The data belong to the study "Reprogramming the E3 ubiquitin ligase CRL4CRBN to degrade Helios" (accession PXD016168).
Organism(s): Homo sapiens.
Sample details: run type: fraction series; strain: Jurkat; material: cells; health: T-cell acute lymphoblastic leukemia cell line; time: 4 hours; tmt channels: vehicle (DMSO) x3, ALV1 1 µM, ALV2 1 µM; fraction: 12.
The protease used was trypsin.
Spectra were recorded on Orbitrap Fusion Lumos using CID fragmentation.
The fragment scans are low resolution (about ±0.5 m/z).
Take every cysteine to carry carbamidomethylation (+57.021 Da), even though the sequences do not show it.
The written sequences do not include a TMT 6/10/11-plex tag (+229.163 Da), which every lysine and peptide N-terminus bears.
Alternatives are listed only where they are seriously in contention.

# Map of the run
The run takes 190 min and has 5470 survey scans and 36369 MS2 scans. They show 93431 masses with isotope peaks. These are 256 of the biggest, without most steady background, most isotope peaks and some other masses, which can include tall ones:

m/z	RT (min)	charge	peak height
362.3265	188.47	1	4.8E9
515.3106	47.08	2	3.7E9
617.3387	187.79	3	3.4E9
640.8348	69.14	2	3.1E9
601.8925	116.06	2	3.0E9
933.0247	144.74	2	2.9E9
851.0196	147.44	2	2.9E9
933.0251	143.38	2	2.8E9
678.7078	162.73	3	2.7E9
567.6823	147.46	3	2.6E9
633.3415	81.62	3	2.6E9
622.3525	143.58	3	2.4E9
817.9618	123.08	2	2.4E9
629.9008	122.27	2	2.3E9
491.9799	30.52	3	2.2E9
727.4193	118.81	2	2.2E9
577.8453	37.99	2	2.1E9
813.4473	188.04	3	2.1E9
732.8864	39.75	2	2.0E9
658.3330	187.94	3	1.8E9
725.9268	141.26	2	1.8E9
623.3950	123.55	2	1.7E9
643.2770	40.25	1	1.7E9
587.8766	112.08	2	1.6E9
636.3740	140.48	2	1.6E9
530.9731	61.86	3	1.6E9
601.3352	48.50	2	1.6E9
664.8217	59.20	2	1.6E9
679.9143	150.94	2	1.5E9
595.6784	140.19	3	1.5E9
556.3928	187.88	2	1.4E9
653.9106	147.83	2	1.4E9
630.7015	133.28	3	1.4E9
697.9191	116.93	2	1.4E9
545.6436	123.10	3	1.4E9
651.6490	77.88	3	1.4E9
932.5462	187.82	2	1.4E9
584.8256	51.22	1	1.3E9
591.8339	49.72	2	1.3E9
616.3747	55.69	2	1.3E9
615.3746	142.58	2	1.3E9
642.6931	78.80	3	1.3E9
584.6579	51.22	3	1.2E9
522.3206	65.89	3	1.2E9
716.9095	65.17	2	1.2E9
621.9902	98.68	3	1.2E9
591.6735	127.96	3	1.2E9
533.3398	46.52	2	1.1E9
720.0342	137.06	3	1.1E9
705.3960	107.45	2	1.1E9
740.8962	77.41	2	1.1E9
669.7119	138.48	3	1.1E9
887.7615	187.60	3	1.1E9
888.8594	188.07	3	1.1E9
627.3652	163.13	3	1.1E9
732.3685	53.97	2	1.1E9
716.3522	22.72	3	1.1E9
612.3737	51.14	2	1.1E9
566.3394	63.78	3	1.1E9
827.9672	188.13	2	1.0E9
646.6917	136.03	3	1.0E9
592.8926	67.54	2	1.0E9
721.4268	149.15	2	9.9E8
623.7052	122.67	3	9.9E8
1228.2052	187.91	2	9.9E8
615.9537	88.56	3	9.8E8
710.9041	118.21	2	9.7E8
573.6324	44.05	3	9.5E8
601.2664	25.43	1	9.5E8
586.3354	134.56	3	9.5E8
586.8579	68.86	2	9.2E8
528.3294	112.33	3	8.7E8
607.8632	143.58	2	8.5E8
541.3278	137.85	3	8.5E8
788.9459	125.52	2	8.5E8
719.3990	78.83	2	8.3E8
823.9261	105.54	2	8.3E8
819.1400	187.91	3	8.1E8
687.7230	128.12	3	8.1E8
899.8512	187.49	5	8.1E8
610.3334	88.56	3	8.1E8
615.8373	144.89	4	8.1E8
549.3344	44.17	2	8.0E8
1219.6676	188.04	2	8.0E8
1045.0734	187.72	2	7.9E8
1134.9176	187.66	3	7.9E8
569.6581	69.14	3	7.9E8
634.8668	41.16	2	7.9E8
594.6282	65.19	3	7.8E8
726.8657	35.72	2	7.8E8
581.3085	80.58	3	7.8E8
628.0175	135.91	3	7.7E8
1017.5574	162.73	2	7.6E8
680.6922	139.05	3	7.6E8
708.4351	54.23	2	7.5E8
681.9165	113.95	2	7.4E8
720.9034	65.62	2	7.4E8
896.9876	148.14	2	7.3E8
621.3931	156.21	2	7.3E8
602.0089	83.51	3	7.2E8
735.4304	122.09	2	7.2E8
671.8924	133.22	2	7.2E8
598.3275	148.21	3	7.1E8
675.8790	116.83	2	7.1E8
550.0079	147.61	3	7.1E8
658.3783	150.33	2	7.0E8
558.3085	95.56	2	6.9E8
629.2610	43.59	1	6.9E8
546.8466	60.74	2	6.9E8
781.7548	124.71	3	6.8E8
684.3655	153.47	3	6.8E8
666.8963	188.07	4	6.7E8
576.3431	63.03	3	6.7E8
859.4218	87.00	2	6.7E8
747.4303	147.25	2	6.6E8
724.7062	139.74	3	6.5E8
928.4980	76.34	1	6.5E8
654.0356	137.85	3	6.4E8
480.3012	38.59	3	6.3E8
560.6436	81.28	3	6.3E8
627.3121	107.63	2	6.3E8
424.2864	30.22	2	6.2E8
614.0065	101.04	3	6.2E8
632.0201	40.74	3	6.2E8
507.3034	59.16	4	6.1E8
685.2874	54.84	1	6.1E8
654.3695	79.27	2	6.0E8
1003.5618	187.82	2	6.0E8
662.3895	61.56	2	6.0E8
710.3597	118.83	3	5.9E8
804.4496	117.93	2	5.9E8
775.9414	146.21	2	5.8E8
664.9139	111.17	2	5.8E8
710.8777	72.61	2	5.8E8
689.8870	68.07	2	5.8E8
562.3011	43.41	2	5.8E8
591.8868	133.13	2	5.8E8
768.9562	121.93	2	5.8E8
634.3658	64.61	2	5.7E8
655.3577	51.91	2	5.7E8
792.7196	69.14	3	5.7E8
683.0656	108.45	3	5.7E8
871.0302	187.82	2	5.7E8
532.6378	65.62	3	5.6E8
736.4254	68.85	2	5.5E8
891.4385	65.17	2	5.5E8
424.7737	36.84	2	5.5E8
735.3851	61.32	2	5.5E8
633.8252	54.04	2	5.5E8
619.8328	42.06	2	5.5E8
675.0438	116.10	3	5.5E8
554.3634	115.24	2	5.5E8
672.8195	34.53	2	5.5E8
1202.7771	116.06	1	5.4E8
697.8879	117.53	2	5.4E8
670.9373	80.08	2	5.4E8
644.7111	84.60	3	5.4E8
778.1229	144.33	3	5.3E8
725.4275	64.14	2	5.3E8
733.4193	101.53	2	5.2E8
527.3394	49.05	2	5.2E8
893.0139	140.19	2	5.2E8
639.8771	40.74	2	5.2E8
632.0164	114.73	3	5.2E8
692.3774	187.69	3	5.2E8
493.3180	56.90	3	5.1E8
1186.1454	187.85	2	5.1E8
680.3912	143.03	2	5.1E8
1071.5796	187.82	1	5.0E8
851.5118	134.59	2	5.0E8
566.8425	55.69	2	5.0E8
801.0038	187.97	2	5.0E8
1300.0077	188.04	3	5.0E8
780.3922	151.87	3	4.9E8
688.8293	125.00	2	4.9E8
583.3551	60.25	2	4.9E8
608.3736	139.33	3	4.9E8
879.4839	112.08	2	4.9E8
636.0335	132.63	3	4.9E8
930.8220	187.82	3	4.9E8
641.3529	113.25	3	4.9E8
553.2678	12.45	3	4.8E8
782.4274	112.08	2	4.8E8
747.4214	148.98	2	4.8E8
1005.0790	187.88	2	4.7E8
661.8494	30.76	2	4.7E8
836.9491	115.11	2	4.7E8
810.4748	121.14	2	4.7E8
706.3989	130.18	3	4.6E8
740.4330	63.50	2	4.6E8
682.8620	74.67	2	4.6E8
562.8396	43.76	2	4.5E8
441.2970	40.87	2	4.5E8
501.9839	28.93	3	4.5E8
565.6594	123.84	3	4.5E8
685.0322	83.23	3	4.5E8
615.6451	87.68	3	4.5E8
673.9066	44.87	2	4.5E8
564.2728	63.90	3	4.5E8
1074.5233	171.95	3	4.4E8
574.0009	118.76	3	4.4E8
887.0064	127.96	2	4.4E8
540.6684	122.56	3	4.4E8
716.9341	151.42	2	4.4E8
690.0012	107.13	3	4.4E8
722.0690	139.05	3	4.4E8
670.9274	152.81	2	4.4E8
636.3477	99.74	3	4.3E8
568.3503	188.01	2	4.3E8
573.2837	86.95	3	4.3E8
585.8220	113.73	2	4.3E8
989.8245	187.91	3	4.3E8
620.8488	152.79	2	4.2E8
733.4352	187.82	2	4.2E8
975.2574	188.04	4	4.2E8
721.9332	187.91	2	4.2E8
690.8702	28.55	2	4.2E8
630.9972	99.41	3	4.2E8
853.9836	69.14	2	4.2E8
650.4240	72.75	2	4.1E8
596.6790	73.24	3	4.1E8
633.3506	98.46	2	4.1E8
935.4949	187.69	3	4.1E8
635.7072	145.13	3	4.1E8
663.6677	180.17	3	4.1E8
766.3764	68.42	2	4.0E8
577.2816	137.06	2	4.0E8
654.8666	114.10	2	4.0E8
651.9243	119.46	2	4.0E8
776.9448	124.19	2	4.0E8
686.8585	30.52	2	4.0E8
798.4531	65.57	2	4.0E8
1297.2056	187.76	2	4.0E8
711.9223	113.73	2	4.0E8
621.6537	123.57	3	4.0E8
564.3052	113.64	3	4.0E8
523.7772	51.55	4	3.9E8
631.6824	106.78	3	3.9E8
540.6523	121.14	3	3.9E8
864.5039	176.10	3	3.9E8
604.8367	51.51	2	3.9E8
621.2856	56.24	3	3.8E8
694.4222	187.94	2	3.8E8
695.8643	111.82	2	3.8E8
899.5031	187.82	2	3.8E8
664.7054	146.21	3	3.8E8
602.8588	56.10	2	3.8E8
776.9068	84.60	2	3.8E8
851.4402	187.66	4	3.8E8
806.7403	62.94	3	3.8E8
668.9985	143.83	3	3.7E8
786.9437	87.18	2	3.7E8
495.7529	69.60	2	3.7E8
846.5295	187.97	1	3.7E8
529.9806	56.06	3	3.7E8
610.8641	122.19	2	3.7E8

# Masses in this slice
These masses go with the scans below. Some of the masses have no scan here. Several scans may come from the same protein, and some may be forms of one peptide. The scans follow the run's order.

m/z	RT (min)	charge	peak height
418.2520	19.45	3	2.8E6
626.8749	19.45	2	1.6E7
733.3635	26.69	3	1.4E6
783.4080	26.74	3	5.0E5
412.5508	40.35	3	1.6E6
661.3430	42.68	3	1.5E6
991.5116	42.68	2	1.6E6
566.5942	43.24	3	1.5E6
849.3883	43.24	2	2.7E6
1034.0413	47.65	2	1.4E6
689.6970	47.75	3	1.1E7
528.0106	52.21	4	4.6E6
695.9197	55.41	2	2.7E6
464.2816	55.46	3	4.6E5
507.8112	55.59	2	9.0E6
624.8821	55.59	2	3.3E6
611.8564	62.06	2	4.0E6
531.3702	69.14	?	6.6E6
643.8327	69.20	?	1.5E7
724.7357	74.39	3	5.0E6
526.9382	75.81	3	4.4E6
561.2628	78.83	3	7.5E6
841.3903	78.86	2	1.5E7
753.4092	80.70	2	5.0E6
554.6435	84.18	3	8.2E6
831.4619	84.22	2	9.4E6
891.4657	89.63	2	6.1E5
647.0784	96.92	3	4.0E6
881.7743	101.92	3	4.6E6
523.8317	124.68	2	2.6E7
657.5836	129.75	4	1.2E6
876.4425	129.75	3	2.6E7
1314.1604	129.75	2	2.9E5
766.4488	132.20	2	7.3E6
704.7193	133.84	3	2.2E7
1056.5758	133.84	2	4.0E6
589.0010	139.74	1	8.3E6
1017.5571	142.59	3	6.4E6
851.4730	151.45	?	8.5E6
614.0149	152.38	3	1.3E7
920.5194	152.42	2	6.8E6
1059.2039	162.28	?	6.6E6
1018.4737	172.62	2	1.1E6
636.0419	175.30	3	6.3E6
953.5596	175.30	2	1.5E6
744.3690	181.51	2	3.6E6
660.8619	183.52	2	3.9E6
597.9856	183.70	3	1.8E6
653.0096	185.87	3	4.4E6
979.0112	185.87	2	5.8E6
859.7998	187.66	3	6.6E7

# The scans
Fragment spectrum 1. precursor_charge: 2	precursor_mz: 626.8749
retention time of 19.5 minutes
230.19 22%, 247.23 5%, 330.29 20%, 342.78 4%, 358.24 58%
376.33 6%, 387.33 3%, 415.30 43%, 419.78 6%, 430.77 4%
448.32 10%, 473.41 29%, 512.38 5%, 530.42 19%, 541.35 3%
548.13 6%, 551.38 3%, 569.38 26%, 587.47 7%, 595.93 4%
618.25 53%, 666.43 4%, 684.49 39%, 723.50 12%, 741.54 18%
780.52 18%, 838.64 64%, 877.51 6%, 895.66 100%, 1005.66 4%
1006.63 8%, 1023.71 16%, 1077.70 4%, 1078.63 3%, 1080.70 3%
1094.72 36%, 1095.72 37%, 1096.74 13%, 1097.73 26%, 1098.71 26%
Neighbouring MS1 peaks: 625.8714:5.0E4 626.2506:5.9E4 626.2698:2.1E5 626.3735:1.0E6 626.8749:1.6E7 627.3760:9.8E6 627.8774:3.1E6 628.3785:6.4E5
Leading candidate: QGPGPGGPK (0.99)
Ions assigned:
376.33 y1
473.41 y2
530.42 y3
587.47 y4
684.49 y5
342.78 y5(2+)
741.54 y6
838.64 y7
419.78 y7(2+)
895.66 y8
448.32 y8(2+)
358.24 b1
415.30 b2
569.38 b4
666.43 b5
723.50 b6
780.52 b7
877.51 b8
551.38 b4-H2O
330.29 a1
387.33 a2
541.35 a4
618.25 p-H2O(2+)

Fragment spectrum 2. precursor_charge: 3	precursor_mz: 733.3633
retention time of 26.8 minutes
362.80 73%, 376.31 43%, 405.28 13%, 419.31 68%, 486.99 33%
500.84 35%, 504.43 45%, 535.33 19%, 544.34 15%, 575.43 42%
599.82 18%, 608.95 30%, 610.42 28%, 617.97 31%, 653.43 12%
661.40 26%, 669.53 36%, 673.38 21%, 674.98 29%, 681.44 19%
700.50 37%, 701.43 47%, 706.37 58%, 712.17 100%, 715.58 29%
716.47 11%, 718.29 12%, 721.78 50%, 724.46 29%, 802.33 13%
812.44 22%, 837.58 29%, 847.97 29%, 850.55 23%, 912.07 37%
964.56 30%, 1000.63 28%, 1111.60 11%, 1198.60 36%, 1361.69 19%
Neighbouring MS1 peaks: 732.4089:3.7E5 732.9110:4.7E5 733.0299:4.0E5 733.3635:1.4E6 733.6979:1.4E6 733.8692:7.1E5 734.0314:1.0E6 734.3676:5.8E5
Leading candidate: AATHNLYSM(ox)NDCAQK (0.99)
Ions assigned:
376.31 y1
504.43 y2
575.43 y3
850.55 y5
964.56 y6
1111.60 y7
1198.60 y8
599.82 y8(2+)
1361.69 y9
681.44 y9(2+)
610.42 b4
724.46 b5
362.80 b5(2+)
837.58 b6
419.31 b6(2+)
1000.63 b7
500.84 b7(2+)
544.34 b8(2+)
617.97 b9(2+)
674.98 b10(2+)
812.44 b12(2+)
847.97 b13(2+)
912.07 b14(2+)
535.33 b8-H2O(2+)
608.95 b9-H2O(2+)

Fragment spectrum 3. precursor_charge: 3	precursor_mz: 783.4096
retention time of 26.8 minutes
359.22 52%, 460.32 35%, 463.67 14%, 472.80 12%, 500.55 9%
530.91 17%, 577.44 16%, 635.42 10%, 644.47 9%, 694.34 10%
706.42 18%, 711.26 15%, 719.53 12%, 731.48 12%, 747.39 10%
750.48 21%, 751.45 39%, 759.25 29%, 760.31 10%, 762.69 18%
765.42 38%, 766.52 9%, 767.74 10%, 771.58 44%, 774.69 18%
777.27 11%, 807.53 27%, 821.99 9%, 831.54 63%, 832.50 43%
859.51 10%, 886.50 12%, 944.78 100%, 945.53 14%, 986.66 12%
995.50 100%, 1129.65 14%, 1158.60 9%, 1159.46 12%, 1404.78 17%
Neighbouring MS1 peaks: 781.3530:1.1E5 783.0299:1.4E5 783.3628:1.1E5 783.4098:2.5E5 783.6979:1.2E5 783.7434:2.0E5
Leading candidate: AESTLQNSSSAVHTESNK (0.90)
Ions assigned:
577.44 y3
706.42 y4
807.53 y5
472.80 y6(2+)
731.48 b5
859.51 b6
530.91 b8(2+)
1404.78 b12
771.58 b13(2+)
821.99 b14(2+)
886.50 b15(2+)
1129.65 b9-H2O
644.47 b11-H2O(2+)
762.69 b13-H2O(2+)
831.54 a6

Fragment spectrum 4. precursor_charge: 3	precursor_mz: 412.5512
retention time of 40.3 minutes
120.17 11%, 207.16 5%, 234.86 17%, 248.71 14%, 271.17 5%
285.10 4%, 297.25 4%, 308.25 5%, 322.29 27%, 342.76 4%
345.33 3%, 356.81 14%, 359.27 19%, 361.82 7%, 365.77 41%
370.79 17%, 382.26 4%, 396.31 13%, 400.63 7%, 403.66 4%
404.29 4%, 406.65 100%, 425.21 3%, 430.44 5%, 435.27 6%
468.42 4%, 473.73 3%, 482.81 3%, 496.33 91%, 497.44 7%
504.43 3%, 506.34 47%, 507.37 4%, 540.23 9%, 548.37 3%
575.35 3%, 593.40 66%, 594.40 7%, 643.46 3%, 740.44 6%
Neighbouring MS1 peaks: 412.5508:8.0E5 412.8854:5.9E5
Leading candidate: EHFSFSPR (0.99)
Ions assigned:
506.34 y4
593.40 y5
297.25 y5(2+)
740.44 y6
370.79 y6(2+)
496.33 b2
248.71 b2(2+)
643.46 b3
322.29 b3(2+)
365.77 b4(2+)
482.81 b6(2+)
575.35 y5-H2O
356.81 b4-H2O(2+)
468.42 a2
359.27 y3 or b1
406.65 p-H2O(3+)
120.17 immonium F
497.44 b2 13C
507.37 y4 13C
594.40 y5 13C

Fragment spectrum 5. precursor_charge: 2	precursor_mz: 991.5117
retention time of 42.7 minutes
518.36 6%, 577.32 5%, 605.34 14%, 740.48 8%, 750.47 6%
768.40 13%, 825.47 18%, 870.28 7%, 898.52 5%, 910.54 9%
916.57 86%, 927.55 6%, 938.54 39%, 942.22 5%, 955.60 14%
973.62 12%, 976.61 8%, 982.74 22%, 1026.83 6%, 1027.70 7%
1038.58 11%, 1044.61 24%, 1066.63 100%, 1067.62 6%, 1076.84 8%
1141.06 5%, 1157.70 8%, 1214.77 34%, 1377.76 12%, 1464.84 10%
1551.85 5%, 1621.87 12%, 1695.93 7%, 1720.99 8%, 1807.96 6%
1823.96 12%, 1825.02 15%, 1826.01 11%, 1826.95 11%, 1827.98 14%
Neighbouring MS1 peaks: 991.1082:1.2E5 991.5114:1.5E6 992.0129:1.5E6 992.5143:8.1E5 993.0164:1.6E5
Leading candidate: GGSSSYGLQPSNSAVVSR (0.99)
Ions assigned:
916.57 y9
1044.61 y10
1157.70 y11
1214.77 y12
1377.76 y13
1464.84 y14
1551.85 y15
1695.93 y17
518.36 b4
605.34 b5
768.40 b6
825.47 b7
938.54 b8
1066.63 b9
1621.87 b15
1720.99 b16
1807.96 b17
898.52 y9-H2O
1027.70 y10-NH3
750.47 b6-H2O
577.32 a5
740.48 a6
910.54 a8
1038.58 a9
982.74 p-H2O(2+)
1067.62 b9 13C

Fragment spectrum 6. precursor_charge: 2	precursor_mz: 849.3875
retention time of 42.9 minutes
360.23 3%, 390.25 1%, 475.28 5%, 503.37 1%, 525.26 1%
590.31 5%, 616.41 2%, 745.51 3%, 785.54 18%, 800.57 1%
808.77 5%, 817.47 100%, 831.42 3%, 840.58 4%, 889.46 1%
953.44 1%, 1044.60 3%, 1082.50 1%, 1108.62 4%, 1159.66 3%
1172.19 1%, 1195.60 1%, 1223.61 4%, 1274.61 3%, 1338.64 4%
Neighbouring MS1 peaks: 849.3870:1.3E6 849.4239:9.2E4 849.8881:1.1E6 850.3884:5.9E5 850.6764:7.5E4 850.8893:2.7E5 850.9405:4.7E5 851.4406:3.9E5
Leading candidate: CLLEM(ox)TDDDANR (0.99)
Ions assigned:
360.23 y3
475.28 y4
590.31 y5
953.44 y8
1082.50 y9
390.25 b1
503.37 b2
616.41 b3
745.51 b4
1108.62 b7
1223.61 b8
1338.64 b9
840.58 p-H2O(2+)

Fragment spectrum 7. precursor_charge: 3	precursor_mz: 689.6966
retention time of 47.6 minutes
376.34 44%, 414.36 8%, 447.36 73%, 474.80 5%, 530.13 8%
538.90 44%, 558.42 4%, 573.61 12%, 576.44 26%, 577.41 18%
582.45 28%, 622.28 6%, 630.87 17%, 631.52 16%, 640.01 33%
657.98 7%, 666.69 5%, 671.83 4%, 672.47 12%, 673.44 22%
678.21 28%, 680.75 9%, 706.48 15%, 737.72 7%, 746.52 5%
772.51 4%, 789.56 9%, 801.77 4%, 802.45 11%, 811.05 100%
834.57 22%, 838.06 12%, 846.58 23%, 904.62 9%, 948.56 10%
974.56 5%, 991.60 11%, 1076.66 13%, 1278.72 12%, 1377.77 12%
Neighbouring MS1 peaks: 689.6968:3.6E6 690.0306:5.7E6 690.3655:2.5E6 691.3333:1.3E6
Leading candidate: ALYEQNQSDVNEAK (0.99)
Ions assigned:
376.34 y1
447.36 y2
576.44 y3
789.56 y5
904.62 y6
991.60 y7
414.36 b2
706.48 b4
834.57 b5
948.56 b6
474.80 b6(2+)
1076.66 b7
538.90 b7(2+)
582.45 b8(2+)
1278.72 b9
640.01 b9(2+)
1377.77 b10
811.05 b12(2+)
846.58 b13(2+)
558.42 y3-H2O
673.44 y4-NH3
772.51 y5-NH3
974.56 y7-NH3
530.13 b7-H2O(2+)
573.61 b8-H2O(2+)
630.87 b9-H2O(2+)
672.47 y4-H2O or y10-H2O(2+)

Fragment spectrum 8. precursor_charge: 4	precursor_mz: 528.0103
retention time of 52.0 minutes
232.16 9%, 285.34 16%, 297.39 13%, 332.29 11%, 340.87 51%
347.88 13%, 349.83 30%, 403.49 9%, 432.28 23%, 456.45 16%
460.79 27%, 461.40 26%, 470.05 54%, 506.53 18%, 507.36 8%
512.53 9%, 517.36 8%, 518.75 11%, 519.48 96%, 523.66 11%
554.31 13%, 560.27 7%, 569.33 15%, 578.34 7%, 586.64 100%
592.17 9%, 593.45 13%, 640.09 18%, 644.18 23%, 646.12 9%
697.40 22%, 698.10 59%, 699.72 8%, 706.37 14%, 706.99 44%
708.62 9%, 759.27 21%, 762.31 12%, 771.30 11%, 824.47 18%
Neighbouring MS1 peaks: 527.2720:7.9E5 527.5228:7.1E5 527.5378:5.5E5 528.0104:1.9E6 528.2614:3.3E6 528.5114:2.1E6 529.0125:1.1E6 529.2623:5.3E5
Leading candidate: LIHTEDPFNDEHQER (0.99)
Ions assigned:
432.28 y3
569.33 y4
285.34 y4(2+)
349.83 y5(2+)
586.64 y9(2+)
708.62 y11(2+)
506.53 y12(3+)
456.45 b2
593.45 b3
297.39 b3(2+)
347.88 b4(2+)
470.05 b6(2+)
592.17 b8(2+)
706.37 b10(2+)
560.27 b12(3+)
697.40 b10-H2O(2+)
523.66 p-H2O(4+)

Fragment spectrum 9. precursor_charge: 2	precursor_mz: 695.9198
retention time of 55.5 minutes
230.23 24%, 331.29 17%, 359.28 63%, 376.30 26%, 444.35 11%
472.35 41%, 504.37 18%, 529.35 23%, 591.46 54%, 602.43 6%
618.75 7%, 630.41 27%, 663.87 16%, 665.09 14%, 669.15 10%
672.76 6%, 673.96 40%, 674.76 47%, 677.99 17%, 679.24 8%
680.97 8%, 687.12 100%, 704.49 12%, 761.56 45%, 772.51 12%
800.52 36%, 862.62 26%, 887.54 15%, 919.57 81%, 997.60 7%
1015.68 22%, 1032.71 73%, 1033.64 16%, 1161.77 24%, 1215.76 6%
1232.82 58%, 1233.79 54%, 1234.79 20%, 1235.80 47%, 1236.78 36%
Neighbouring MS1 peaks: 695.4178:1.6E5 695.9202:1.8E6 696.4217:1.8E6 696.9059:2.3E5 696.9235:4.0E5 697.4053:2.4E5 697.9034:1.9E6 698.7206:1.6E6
Leading candidate: ELGTGLSQK (0.99)
Ions assigned:
376.30 y1
504.37 y2
591.46 y3
704.49 y4
761.56 y5
862.62 y6
919.57 y7
1032.71 y8
359.28 b1
472.35 b2
529.35 b3
630.41 b4
800.52 b6
887.54 b7
997.60 b8-H2O
331.29 a1
444.35 a2
602.43 a4
772.51 a6
1015.68 b8 or y8-NH3
687.12 p-H2O(2+)
1033.64 y8 13C

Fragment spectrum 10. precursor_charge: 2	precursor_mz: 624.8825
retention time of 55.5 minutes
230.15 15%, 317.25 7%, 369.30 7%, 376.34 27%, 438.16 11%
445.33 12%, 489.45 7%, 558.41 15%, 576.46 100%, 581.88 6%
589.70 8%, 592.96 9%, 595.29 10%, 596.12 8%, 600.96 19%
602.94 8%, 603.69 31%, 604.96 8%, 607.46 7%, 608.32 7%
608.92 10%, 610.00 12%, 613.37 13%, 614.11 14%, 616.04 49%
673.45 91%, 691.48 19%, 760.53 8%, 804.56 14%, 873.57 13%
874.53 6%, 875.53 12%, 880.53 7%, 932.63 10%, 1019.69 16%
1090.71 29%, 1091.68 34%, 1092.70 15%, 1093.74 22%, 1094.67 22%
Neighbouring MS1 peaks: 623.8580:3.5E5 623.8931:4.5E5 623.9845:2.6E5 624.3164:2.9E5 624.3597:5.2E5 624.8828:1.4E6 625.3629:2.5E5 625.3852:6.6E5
Leading candidate: SQLDSLK (0.99)
Ions assigned:
376.34 y1
489.45 y2
576.46 y3
691.48 y4
804.56 y5
932.63 y6
317.25 b1
445.33 b2
558.41 b3
673.45 b4
760.53 b5
873.57 b6
616.04 p-H2O(2+)
874.53 b6 13C

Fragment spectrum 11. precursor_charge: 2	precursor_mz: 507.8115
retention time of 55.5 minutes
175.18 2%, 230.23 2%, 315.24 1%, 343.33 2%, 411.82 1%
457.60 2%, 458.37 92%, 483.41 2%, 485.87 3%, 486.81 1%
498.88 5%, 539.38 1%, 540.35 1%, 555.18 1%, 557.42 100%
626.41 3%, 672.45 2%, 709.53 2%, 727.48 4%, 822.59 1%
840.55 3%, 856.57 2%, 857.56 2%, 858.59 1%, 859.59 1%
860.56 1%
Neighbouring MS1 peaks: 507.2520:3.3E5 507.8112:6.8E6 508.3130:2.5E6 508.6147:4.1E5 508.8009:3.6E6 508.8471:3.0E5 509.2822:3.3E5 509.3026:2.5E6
Leading candidate: LDPATLR (0.99)
Ions assigned:
175.18 y1
557.42 y5
343.33 b1
458.37 b2
626.41 b4
727.48 b5
840.55 b6
709.53 b5-H2O
822.59 b6-H2O
498.88 p-H2O(2+)

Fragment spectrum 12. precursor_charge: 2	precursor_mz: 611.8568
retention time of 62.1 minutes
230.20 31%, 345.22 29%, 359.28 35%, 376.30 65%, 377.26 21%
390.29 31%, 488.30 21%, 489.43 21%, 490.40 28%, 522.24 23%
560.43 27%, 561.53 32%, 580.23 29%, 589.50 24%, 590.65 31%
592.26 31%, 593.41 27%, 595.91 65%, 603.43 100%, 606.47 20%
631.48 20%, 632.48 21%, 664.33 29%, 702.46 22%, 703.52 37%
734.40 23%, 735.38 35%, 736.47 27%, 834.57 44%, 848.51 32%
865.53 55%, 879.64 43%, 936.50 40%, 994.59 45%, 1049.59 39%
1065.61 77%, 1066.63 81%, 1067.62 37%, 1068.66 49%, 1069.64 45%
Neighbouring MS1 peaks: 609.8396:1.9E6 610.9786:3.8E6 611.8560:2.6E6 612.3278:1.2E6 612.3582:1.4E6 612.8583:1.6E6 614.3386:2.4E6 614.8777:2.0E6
Leading candidate: CMAAALK (0.99)
Ions assigned:
376.30 y1
489.43 y2
560.43 y3
631.48 y4
702.46 y5
390.29 b1
592.26 b3
734.40 b5
377.26 y1 13C

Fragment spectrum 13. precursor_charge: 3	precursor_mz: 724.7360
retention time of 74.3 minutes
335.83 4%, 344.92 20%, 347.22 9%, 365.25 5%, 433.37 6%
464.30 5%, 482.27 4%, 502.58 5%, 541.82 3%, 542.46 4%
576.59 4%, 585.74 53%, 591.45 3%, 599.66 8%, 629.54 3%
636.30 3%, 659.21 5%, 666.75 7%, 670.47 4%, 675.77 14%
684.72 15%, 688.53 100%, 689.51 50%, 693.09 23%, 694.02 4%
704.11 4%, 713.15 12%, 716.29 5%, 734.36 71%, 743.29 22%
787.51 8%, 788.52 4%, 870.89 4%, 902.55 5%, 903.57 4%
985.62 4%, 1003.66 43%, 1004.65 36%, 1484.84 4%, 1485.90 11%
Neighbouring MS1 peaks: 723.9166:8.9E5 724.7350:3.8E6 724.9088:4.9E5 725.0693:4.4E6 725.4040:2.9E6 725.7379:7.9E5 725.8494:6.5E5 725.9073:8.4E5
Leading candidate: NLATSADTPPSTVPGTGK (0.90)
Ions assigned:
433.37 y2
591.45 y4
688.53 y5
344.92 y5(2+)
585.74 y10(2+)
629.54 b4
902.55 b7
1003.66 b8
599.66 b10(2+)
1484.84 b13
743.29 b13(2+)
670.47 y5-H2O
576.59 y10-H2O(2+)
985.62 b8-H2O
541.82 b9-H2O(2+)
684.72 y12-H2O(2+) or b12-H2O(2+)
693.09 y12(2+) or b12(2+)
787.51 y6 or b6
689.51 y5 13C

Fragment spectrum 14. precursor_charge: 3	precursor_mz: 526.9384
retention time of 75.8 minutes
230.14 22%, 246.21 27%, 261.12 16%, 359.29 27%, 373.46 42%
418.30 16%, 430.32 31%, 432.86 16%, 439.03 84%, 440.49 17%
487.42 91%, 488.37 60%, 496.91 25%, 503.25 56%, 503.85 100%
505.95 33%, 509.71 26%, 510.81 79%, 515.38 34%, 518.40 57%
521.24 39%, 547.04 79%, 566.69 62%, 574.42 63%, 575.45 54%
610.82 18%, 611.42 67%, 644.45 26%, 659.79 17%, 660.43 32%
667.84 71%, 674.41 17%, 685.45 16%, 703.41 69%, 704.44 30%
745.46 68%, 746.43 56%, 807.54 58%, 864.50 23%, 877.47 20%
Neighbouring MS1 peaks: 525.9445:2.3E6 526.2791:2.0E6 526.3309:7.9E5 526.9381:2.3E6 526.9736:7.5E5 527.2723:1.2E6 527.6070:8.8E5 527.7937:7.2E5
Leading candidate: SVEEAMESGALAR (0.99)
Ions assigned:
246.21 y2
359.29 y3
430.32 y4
487.42 y5
574.42 y6
703.41 y7
674.41 b4
745.46 b5
439.03 b6(2+)
503.25 b7(2+)
547.04 b8(2+)
610.82 b10(2+)
685.45 y7-H2O
521.24 p-H2O(3+)
704.44 y7 13C

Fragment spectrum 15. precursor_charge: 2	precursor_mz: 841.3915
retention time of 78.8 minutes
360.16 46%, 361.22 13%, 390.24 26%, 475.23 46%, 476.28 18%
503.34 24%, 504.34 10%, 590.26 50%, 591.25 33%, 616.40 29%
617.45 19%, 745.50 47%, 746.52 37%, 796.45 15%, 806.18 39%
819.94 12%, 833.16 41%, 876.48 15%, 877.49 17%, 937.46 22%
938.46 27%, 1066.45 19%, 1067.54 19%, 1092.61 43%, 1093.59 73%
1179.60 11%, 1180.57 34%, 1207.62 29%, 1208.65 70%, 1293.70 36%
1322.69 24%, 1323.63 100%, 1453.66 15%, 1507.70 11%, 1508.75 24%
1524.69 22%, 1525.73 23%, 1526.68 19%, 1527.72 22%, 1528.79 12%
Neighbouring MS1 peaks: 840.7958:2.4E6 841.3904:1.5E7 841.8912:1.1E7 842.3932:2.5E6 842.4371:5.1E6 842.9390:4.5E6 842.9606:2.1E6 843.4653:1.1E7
Relative to scan 6, this peptide measures about 15.99 Da lighter. The peaks in common include scan 6's b1, b2, b3, b4, y3, y4 and y5. Moved by the same mass: that scan's b7 to 1092.61, b8 to 1207.62, b9 to 1322.69, y8 to 937.46, y9 to 1066.45.
Leading candidate: CLLEMTDDDANR (0.99)
Ions assigned:
360.16 y3
475.23 y4
590.26 y5
806.18 y7
937.46 y8
1066.45 y9
1179.60 y10
390.24 b1
503.34 b2
616.40 b3
745.50 b4
876.48 b5
1092.61 b7
1207.62 b8
1322.69 b9
1507.70 b11
361.22 y3 13C
476.28 y4 13C
504.34 b2 13C

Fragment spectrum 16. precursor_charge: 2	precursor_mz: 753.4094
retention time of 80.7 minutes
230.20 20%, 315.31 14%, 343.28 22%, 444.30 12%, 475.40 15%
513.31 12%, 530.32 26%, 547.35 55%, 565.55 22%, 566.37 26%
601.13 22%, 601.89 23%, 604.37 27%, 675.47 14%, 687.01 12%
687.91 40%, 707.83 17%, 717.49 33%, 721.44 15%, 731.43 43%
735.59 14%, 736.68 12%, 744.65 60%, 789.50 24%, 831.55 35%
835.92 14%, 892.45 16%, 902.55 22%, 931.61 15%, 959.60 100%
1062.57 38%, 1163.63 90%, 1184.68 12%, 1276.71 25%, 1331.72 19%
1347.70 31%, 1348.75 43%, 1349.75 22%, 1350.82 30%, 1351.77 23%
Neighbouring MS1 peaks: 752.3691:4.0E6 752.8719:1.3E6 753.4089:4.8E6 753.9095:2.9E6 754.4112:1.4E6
Leading candidate: LTCINQPQFR (0.99)
Ions assigned:
547.35 y4
675.47 y5
789.50 y6
902.55 y7
1062.57 y8
1163.63 y9
343.28 b1
444.30 b2
604.37 b3
717.49 b4
831.55 b5
959.60 b6
1184.68 b8
1331.72 b9
530.32 y4-NH3
315.31 a1
931.61 a6
744.65 p-H2O(2+)

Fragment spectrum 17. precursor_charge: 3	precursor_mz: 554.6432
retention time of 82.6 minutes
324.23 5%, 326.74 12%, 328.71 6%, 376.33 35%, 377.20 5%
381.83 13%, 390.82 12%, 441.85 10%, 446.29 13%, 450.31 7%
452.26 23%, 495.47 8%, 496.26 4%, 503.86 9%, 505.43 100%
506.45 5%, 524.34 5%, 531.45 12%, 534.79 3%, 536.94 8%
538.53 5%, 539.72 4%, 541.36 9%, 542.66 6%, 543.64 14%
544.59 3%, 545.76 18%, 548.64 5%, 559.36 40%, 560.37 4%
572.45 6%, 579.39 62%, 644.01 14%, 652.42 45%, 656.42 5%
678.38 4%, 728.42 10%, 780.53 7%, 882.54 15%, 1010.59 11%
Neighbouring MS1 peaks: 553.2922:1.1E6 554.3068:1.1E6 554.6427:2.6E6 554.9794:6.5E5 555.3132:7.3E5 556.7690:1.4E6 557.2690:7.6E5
Leading candidate: ESLPPEQFEK (0.99)
Ions assigned:
376.33 y1
505.43 y2
652.42 y3
326.74 y3(2+)
780.53 y4
390.82 y4(2+)
503.86 y6(2+)
446.29 b2
559.36 b3
656.42 b4
882.54 b6
441.85 b6(2+)
1010.59 b7
579.39 b8(2+)
644.01 b9(2+)
541.36 b3-H2O
531.45 a3
506.45 y2 13C
560.37 b3 13C

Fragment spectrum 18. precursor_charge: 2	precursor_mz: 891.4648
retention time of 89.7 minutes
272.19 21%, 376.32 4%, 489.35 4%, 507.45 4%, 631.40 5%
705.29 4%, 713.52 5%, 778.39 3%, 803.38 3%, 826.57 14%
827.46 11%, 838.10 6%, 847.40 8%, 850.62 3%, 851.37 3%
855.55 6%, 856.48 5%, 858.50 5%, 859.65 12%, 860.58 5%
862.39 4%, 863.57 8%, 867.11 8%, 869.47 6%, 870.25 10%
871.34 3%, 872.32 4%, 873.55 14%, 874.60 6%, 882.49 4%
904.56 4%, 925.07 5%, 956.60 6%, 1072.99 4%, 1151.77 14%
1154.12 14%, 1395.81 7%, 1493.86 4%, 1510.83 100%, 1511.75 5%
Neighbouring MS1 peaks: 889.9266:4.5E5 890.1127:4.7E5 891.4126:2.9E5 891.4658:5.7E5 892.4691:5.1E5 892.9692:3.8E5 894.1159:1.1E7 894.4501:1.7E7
Leading candidate: LNAGQIPLDEDDPR (0.90)
Ions assigned:
272.19 y2
631.40 y5
859.65 y7
956.60 y8
713.52 b5
826.57 b6
1151.77 b9
1395.81 b11
1510.83 b12
1493.86 b12-NH3
882.49 p-H2O(2+)
860.58 y7 13C
1511.75 b12 13C

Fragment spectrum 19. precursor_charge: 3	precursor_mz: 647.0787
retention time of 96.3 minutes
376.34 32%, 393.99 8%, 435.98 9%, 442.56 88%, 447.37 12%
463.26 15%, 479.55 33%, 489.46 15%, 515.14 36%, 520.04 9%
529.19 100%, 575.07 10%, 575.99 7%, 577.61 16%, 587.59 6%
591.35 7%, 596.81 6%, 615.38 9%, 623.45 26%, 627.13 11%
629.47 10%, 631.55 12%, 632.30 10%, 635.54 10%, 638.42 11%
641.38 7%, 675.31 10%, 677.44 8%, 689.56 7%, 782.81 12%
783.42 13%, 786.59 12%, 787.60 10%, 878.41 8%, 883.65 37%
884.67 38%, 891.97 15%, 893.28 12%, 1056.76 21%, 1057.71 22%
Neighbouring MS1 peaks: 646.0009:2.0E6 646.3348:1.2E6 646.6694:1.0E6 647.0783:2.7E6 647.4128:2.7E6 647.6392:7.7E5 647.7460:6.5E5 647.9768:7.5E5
Leading candidate: KGPESVPPSLLK (0.99)
Ions assigned:
376.34 y1
489.46 y2
689.56 y4
786.59 y5
393.99 y5(2+)
883.65 y6
442.56 y6(2+)
587.59 b1
435.98 b4(2+)
479.55 b5(2+)
1056.76 b6
529.19 b6(2+)
577.61 b7(2+)
782.81 b11(2+)
520.04 b6-H2O(2+)
641.38 p-H2O(3+)

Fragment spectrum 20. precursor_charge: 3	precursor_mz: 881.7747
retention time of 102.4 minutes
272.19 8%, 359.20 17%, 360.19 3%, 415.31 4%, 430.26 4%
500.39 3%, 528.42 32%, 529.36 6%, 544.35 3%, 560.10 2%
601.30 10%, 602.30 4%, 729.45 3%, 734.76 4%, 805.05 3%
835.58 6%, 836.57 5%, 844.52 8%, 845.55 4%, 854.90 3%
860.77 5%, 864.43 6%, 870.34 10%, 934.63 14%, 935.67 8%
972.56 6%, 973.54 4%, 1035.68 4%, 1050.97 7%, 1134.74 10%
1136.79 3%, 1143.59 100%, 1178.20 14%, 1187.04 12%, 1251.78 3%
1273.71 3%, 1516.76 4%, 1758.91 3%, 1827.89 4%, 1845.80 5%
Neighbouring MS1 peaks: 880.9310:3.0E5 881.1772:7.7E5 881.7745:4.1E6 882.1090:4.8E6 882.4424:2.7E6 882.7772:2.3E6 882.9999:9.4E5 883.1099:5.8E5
Leading candidate: GQIPPLVTTDCM(ox)IQDQGNASPR (0.99)
Ions assigned:
272.19 y2
359.20 y3
430.26 y4
544.35 y5
601.30 y6
729.45 y7
844.52 y8
972.56 y9
805.05 y14(2+)
415.31 b2
528.42 b3
835.58 b6
934.63 b7
1035.68 b8
1136.79 b9
1251.78 b10
1187.04 b20(2+)
500.39 a3
360.19 y3 13C
529.36 b3 13C
602.30 y6 13C
845.55 y8 13C
935.67 b7 13C
973.54 y9 13C

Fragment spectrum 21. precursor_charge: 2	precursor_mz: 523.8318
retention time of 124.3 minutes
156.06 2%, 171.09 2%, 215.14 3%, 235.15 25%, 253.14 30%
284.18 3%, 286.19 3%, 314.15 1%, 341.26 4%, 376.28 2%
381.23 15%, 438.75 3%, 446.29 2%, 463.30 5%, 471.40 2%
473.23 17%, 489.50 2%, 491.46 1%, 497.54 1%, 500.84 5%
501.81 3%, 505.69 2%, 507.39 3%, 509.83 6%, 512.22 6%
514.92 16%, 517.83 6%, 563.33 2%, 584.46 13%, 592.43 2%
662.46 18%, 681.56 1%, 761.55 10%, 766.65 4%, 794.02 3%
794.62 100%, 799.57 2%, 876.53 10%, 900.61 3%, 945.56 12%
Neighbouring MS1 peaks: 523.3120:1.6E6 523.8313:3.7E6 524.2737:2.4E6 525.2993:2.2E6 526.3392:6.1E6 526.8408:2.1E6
Leading candidate: LQIPIPH (0.98)
Ions assigned:
156.06 y1
253.14 y2
463.30 y4
471.40 b2
584.46 b3
681.56 b4
794.62 b5
235.15 y2-H2O
766.65 a5
514.92 p-H2O(2+)

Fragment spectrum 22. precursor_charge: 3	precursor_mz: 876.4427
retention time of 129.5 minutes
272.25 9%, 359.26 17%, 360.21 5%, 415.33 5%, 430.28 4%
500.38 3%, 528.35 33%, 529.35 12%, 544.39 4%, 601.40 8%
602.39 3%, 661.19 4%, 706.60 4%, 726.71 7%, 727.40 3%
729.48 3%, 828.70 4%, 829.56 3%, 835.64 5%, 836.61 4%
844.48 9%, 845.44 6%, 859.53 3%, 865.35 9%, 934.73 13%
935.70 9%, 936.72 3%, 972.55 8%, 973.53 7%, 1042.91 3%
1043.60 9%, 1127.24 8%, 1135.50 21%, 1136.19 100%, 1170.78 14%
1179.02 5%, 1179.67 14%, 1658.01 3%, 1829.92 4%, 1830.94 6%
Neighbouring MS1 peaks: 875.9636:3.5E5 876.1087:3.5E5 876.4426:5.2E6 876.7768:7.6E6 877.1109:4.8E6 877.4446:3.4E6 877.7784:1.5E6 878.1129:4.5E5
Relative to scan 20, this peptide measures about 16.00 Da lighter. The peaks in common include scan 20's y2, y3, y4, y5, y6, y7, y8 and y9.
Leading candidate: GQIPPLVTTDCMIQDQGNASPR (0.99)
Ions assigned:
272.25 y2
359.26 y3
430.28 y4
544.39 y5
601.40 y6
729.48 y7
844.48 y8
972.55 y9
415.33 b2
528.35 b3
835.64 b6
934.73 b7
706.60 b11(2+)
828.70 b13(2+)
1135.50 b19(2+)
500.38 a3
360.21 y3 13C
529.35 b3 13C
602.39 y6 13C
935.70 b7 13C

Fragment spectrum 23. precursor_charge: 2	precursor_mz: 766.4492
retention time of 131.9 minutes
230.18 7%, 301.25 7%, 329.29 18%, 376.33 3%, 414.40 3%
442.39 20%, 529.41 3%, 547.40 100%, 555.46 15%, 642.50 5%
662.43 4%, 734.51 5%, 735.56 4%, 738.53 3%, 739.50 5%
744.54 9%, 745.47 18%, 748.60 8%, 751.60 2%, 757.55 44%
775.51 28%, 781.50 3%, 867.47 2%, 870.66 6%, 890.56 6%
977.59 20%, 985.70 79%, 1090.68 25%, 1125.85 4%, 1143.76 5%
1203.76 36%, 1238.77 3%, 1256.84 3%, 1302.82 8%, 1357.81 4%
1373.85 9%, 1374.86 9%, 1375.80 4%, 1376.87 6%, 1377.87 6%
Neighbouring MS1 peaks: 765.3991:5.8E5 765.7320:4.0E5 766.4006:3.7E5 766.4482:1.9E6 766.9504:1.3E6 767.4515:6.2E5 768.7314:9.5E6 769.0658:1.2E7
Leading candidate: VIISDIDGTITR (0.99)
Ions assigned:
547.40 y5
662.43 y6
775.51 y7
890.56 y8
977.59 y9
1090.68 y10
1203.76 y11
329.29 b1
442.39 b2
555.46 b3
642.50 b4
870.66 b6
985.70 b7
1143.76 b9
1256.84 b10
1357.81 b11
529.41 y5-H2O
739.50 b5-H2O
1125.85 b9-H2O
1238.77 b10-H2O
301.25 a1
414.40 a2

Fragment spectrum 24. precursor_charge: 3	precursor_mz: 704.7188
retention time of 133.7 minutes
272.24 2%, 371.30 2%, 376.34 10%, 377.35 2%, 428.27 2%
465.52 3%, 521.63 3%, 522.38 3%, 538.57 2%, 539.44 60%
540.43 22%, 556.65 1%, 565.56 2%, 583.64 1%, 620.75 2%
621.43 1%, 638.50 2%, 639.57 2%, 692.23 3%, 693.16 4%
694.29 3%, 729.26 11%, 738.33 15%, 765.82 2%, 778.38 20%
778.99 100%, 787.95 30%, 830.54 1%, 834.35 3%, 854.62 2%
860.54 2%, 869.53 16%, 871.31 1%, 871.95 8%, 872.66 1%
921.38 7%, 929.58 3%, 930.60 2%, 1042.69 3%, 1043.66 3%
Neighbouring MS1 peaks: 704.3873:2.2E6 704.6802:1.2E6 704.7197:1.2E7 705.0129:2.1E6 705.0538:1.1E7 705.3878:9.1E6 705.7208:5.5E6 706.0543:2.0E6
Leading candidate: ANLNGMVISEDTVYK (0.99)
Ions assigned:
376.34 y1
539.44 y2
638.50 y3
830.54 b6
929.58 b7
465.52 b7(2+)
1042.69 b8
738.33 b12(2+)
729.26 b12-H2O(2+)
778.38 b13-H2O(2+)
377.35 y1 13C
540.43 y2 13C

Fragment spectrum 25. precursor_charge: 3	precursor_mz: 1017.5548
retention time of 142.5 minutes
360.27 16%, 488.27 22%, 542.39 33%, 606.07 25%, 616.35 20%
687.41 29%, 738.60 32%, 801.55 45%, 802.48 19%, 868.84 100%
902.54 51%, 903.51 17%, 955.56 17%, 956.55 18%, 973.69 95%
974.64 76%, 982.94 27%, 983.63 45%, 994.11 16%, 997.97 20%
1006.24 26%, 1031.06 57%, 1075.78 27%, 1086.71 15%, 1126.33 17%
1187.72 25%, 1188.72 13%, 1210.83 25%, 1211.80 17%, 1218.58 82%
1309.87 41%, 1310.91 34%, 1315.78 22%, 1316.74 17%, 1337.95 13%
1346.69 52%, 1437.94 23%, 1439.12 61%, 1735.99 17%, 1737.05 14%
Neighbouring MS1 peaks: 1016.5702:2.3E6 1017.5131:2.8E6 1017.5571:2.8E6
Leading candidate: LAQPVSGTQVVQGQIQTLATNAQQGQR (0.99)
Ions assigned:
360.27 y3
488.27 y4
616.35 y5
687.41 y6
801.55 y7
902.54 y8
973.69 y9
1086.71 y10
1187.72 y11
1315.78 y12
542.39 b3
738.60 b5
983.63 b8
1210.83 b10
606.07 b10(2+)
1309.87 b11
1437.94 b12
1735.99 b15
868.84 b15(2+)
982.94 b17(2+)
1218.58 b22(2+)
1346.69 b24(2+)
1439.12 b26(2+)
955.56 y9-H2O
956.55 y9-NH3
802.48 y7 13C
903.51 y8 13C
1188.72 y11 13C
1211.80 b10 13C
1310.91 b11 13C
1316.74 y12 13C
1737.05 b15 13C

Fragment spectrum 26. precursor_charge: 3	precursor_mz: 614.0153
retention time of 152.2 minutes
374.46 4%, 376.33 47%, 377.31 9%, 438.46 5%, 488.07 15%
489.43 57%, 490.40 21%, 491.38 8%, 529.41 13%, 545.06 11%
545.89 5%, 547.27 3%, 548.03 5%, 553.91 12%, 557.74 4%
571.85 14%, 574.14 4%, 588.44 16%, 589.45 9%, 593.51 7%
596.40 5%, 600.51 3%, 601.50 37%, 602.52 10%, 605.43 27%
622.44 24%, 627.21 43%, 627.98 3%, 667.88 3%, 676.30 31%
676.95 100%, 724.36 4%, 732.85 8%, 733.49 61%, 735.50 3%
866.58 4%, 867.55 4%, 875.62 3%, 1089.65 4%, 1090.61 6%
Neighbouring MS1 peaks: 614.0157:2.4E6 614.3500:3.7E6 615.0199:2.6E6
Leading candidate: MSVAEQVDYVIK (0.99)
Ions assigned:
376.33 y1
489.43 y2
588.44 y3
866.58 y5
875.62 b6
438.46 b6(2+)
488.07 b7(2+)
1089.65 b8
627.21 b9(2+)
676.30 b10(2+)
732.85 b11(2+)
529.41 b3-H2O
600.51 b4-H2O
377.31 y1 13C
490.40 y2 13C

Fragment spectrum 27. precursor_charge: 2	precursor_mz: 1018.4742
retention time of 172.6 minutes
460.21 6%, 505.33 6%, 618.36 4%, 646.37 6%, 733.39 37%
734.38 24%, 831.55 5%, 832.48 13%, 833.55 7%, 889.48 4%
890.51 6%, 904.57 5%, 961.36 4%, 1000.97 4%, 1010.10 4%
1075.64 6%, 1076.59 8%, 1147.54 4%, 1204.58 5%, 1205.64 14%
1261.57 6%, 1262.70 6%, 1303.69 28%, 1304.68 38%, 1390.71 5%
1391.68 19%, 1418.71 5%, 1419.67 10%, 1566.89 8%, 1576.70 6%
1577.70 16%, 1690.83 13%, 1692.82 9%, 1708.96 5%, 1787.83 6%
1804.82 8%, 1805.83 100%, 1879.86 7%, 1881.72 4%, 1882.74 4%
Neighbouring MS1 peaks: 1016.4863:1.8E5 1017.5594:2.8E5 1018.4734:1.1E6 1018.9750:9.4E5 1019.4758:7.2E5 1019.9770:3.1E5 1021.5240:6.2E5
Leading candidate: DCIDVGWWEGELN(deam)GR (0.70) / another sequence or form (0.30)
Ions assigned:
460.21 y4
646.37 y6
961.36 y8
1147.54 y9
1204.58 y10
1303.69 y11
1418.71 y12
505.33 b2
618.36 b3
733.39 b4
832.48 b5
889.48 b6
1075.64 b7
1261.57 b8
1390.71 b9
1576.70 b11
1804.82 b13
1787.83 b13-NH3
1419.67 a10
833.55 b5 13C

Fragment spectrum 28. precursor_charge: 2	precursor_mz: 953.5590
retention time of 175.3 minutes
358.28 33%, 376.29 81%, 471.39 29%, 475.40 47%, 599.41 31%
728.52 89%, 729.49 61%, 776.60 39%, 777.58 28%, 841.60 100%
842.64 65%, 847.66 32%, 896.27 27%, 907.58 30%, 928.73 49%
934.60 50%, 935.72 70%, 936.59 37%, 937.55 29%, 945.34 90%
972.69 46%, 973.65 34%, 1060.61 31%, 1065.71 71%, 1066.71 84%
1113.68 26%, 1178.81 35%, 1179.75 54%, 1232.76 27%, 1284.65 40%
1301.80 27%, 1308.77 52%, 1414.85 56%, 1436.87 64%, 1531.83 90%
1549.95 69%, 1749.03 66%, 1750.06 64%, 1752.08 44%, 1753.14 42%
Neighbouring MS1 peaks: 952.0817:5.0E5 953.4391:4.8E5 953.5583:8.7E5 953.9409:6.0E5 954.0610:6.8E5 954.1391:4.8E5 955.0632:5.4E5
Leading candidate: QLQEIMSATSIVK (0.99)
Ions assigned:
376.29 y1
475.40 y2
776.60 y5
847.66 y6
934.60 y7
1065.71 y8
1178.81 y9
358.28 b1
471.39 b2
599.41 b3
728.52 b4
841.60 b5
972.69 b6
1113.68 b8-NH3
1301.80 b10-NH3
1414.85 b11-NH3
842.64 b5 13C
973.65 b6 13C

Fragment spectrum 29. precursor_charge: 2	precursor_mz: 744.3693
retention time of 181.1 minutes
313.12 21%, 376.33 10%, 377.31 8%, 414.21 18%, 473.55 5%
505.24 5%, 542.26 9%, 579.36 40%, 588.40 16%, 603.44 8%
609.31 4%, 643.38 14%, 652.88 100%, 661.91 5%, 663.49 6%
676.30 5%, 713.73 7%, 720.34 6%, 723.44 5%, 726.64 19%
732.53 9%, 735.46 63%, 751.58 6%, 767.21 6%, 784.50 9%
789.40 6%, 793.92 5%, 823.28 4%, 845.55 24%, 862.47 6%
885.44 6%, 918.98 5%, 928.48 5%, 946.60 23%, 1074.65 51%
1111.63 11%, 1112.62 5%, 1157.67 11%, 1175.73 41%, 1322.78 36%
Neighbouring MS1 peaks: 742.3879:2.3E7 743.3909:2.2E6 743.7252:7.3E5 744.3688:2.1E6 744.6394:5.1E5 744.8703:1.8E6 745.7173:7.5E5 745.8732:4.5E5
Leading candidate: FPEELTQTFM(ox) (0.99)
Ions assigned:
313.12 y2
414.21 y3
542.26 y4
643.38 y5
885.44 y7
1111.63 y9
377.31 b1
603.44 b3
732.53 b4
845.55 b5
946.60 b6
1074.65 b7
1175.73 b8
1322.78 b9
928.48 b6-H2O
1157.67 b8-H2O
735.46 p-H2O(2+)
1112.62 y9 13C

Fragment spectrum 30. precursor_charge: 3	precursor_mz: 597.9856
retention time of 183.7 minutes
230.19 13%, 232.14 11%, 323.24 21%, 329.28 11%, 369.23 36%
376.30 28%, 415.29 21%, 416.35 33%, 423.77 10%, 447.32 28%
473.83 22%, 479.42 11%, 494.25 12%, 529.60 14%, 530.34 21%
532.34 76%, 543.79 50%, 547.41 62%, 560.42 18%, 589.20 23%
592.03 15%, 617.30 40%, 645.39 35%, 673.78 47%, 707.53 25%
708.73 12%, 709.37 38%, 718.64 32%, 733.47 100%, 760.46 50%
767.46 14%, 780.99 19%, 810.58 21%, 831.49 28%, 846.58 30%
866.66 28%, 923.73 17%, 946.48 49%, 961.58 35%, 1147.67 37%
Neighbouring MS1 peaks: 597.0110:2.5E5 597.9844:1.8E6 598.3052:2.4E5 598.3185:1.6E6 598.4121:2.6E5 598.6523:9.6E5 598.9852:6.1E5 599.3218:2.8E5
Leading candidate: FGLWLDADLYHGR (0.99)
Ions assigned:
232.14 y2
369.23 y3
532.34 y4
645.39 y5
323.24 y5(2+)
760.46 y6
831.49 y7
946.48 y8
473.83 y8(2+)
530.34 y9(2+)
547.41 b3
733.47 b4
846.58 b5
423.77 b5(2+)
961.58 b6
1147.67 b8
780.99 b11(2+)
416.35 y7(2+) or b2-H2O
592.03 p-H2O(3+)

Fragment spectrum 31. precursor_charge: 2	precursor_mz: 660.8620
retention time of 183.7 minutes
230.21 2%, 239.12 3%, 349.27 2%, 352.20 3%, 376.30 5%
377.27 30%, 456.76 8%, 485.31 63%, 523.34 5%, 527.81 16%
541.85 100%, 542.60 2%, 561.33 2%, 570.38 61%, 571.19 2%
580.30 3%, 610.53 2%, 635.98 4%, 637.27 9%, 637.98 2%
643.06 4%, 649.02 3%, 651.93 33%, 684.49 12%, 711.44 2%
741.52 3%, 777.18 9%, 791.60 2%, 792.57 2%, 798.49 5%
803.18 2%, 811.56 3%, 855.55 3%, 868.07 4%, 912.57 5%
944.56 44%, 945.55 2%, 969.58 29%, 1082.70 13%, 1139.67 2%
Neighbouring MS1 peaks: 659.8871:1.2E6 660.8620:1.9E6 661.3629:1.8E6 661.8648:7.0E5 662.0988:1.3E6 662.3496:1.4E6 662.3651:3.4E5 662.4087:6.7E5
Leading candidate: FPPLGGGGGIGY (0.99)
Ions assigned:
239.12 y2
352.20 y3
523.34 y6
580.30 y7
637.27 y8
944.56 y11
377.27 b1
684.49 b4
741.52 b5
798.49 b6
855.55 b7
912.57 b8
969.58 b9
1082.70 b10
1139.67 b11
349.27 a1
651.93 p-H2O(2+)
945.55 y11 13C

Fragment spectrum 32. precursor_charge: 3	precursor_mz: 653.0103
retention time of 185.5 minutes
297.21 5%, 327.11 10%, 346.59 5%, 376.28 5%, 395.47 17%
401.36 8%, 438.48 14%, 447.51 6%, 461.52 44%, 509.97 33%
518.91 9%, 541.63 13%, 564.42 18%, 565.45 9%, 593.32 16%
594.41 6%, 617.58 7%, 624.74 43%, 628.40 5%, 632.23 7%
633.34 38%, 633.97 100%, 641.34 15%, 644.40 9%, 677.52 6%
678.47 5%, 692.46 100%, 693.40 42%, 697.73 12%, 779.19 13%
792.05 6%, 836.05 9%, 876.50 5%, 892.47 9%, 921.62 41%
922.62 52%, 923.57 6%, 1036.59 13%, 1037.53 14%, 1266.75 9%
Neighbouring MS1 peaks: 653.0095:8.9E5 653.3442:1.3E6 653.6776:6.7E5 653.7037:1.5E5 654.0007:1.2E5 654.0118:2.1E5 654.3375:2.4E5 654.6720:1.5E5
Leading candidate: SEM(ox)VPSCPFIYIIR (0.99)
Ions assigned:
401.36 y3
564.42 y4
677.52 y5
921.62 y7
461.52 y7(2+)
541.63 y8(2+)
633.34 y10(2+)
593.32 b3
297.21 b3(2+)
692.46 b4
395.47 b5(2+)
876.50 b6
1036.59 b7
518.91 b7(2+)
697.73 b10(2+)
779.19 b11(2+)
509.97 b7-H2O(2+)
565.45 y4 13C
594.41 b3 13C
693.40 b4 13C

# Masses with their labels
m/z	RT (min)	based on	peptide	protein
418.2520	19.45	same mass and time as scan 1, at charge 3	QGPGPGGPK	SFPQ
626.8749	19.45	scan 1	QGPGPGGPK	SFPQ
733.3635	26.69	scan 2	AATHNLYSM(ox)NDCAQK	SCYL1
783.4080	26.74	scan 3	AESTLQNSSSAVHTESNK	WDR76
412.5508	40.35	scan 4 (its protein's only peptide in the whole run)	EHFSFSPR	BAZ2A (rests on one peptide)
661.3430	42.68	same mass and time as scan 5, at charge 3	GGSSSYGLQPSNSAVVSR	SMG1 (or a close relative)
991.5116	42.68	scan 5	GGSSSYGLQPSNSAVVSR	SMG1 (or a close relative)
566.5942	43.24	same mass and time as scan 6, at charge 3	CLLEM(ox)TDDDANR	FOCAD
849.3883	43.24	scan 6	CLLEM(ox)TDDDANR	FOCAD
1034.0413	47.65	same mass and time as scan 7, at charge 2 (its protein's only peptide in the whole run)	ALYEQNQSDVNEAK	GINS1 (rests on one peptide)
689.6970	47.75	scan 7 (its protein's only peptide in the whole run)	ALYEQNQSDVNEAK	GINS1 (rests on one peptide)
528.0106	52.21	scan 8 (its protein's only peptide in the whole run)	LIHTEDPFNDEHQER	UBN2 (rests on one peptide)
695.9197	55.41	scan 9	ELGTGLSQK	TOPBP1
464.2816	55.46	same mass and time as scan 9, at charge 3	ELGTGLSQK	TOPBP1
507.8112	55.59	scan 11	LDPATLR	MED23
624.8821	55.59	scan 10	SQLDSLK	LPIN1
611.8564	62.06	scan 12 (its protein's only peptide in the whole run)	CMAAALK	OXSM (rests on one peptide)
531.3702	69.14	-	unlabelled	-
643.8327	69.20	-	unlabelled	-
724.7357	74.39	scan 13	NLATSADTPPSTVPGTGK	SMG1
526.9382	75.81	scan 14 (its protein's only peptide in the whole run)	SVEEAMESGALAR	NLRC3 (rests on one peptide)
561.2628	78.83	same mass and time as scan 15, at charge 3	CLLEMTDDDANR	FOCAD
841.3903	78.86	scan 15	CLLEMTDDDANR	FOCAD
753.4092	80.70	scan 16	LTCINQPQFR	EEF1G
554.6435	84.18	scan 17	ESLPPEQFEK	PEX19
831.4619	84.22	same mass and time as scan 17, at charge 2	ESLPPEQFEK	PEX19
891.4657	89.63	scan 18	LNAGQIPLDEDDPR	SMG1
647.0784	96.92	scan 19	KGPESVPPSLLK	FOCAD
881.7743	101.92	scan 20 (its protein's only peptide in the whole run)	GQIPPLVTTDCM(ox)IQDQGNASPR	SEC24D (rests on one peptide)
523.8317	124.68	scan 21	LQIPIPH	MED23
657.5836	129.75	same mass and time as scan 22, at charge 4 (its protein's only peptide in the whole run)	GQIPPLVTTDCMIQDQGNASPR	SEC24D (rests on one peptide)
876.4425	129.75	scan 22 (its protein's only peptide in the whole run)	GQIPPLVTTDCMIQDQGNASPR	SEC24D (rests on one peptide)
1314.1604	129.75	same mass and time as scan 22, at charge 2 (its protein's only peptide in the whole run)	GQIPPLVTTDCMIQDQGNASPR	SEC24D (rests on one peptide)
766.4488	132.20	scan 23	VIISDIDGTITR	LPIN1
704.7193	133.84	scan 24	ANLNGMVISEDTVYK	WDR76
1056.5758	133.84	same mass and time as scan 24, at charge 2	ANLNGMVISEDTVYK	WDR76
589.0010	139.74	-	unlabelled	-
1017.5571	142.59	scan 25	LAQPVSGTQVVQGQIQTLATNAQQGQR	NFYC
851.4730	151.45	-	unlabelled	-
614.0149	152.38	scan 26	MSVAEQVDYVIK	SMG1
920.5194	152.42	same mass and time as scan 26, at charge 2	MSVAEQVDYVIK	SMG1
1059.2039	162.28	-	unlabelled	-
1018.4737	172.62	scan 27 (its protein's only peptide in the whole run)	DCIDVGWWEGELN(deam)GR (uncertain)	SH3KBP1, if the peptide is right (rests on one peptide)
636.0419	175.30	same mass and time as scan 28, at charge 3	QLQEIMSATSIVK	TOPBP1
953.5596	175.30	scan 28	QLQEIMSATSIVK	TOPBP1
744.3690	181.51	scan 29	FPEELTQTFM(ox)	EEF1G
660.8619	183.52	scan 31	FPPLGGGGGIGY	SFPQ
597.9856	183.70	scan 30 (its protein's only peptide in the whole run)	FGLWLDADLYHGR	NCOA7 (rests on one peptide)
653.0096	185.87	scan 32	SEM(ox)VPSCPFIYIIR	NUP85
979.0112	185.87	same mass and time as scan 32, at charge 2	SEM(ox)VPSCPFIYIIR	NUP85
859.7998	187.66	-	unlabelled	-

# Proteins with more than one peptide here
- Scans 1 and 31: 2 peptides of Splicing factor, proline- and glutamine-rich (SFPQ, P23246). These scans cover residues 200-208 and 631-642 of its 707 residues.
- Scans 3 and 24: 2 peptides of WD repeat-containing protein 76 (WDR76, Q9H967). These scans cover residues 105-122 and 296-310 of its 626 residues.
- Scans 5, 13, 18 and 26: 4 peptides of Serine/threonine-protein kinase SMG1 (SMG1, Q96Q15). These scans cover residues 51-68, 1757-1770, 3566-3583 and 3631-3642 of its 3661 residues. 1 of the peptides could also come from a close relative.
- Scans 6, 15 and 19: 2 peptides of Focadhesin (FOCAD, Q5VW36). These scans cover residues 1377-1388 and 1559-1570 of its 1801 residues.
- Scans 9 and 28: 2 peptides of DNA topoisomerase 2-binding protein 1 (TOPBP1, Q92547). These scans cover residues 1074-1086 and 1498-1506 of its 1522 residues.
- Scans 10 and 23: 2 peptides of Phosphatidate phosphatase LPIN1 (LPIN1, Q14693). These scans cover residues 162-168 and 674-685 of its 890 residues.
- Scans 11 and 21: 2 peptides of Mediator of RNA polymerase II transcription subunit 23 (MED23, Q9ULK4). These scans cover residues 243-249 and 443-449 of its 1368 residues.
- Scans 16 and 29: 2 peptides of Elongation factor 1-gamma (EEF1G, P26641). These scans cover residues 192-201 and 328-337 of its 437 residues.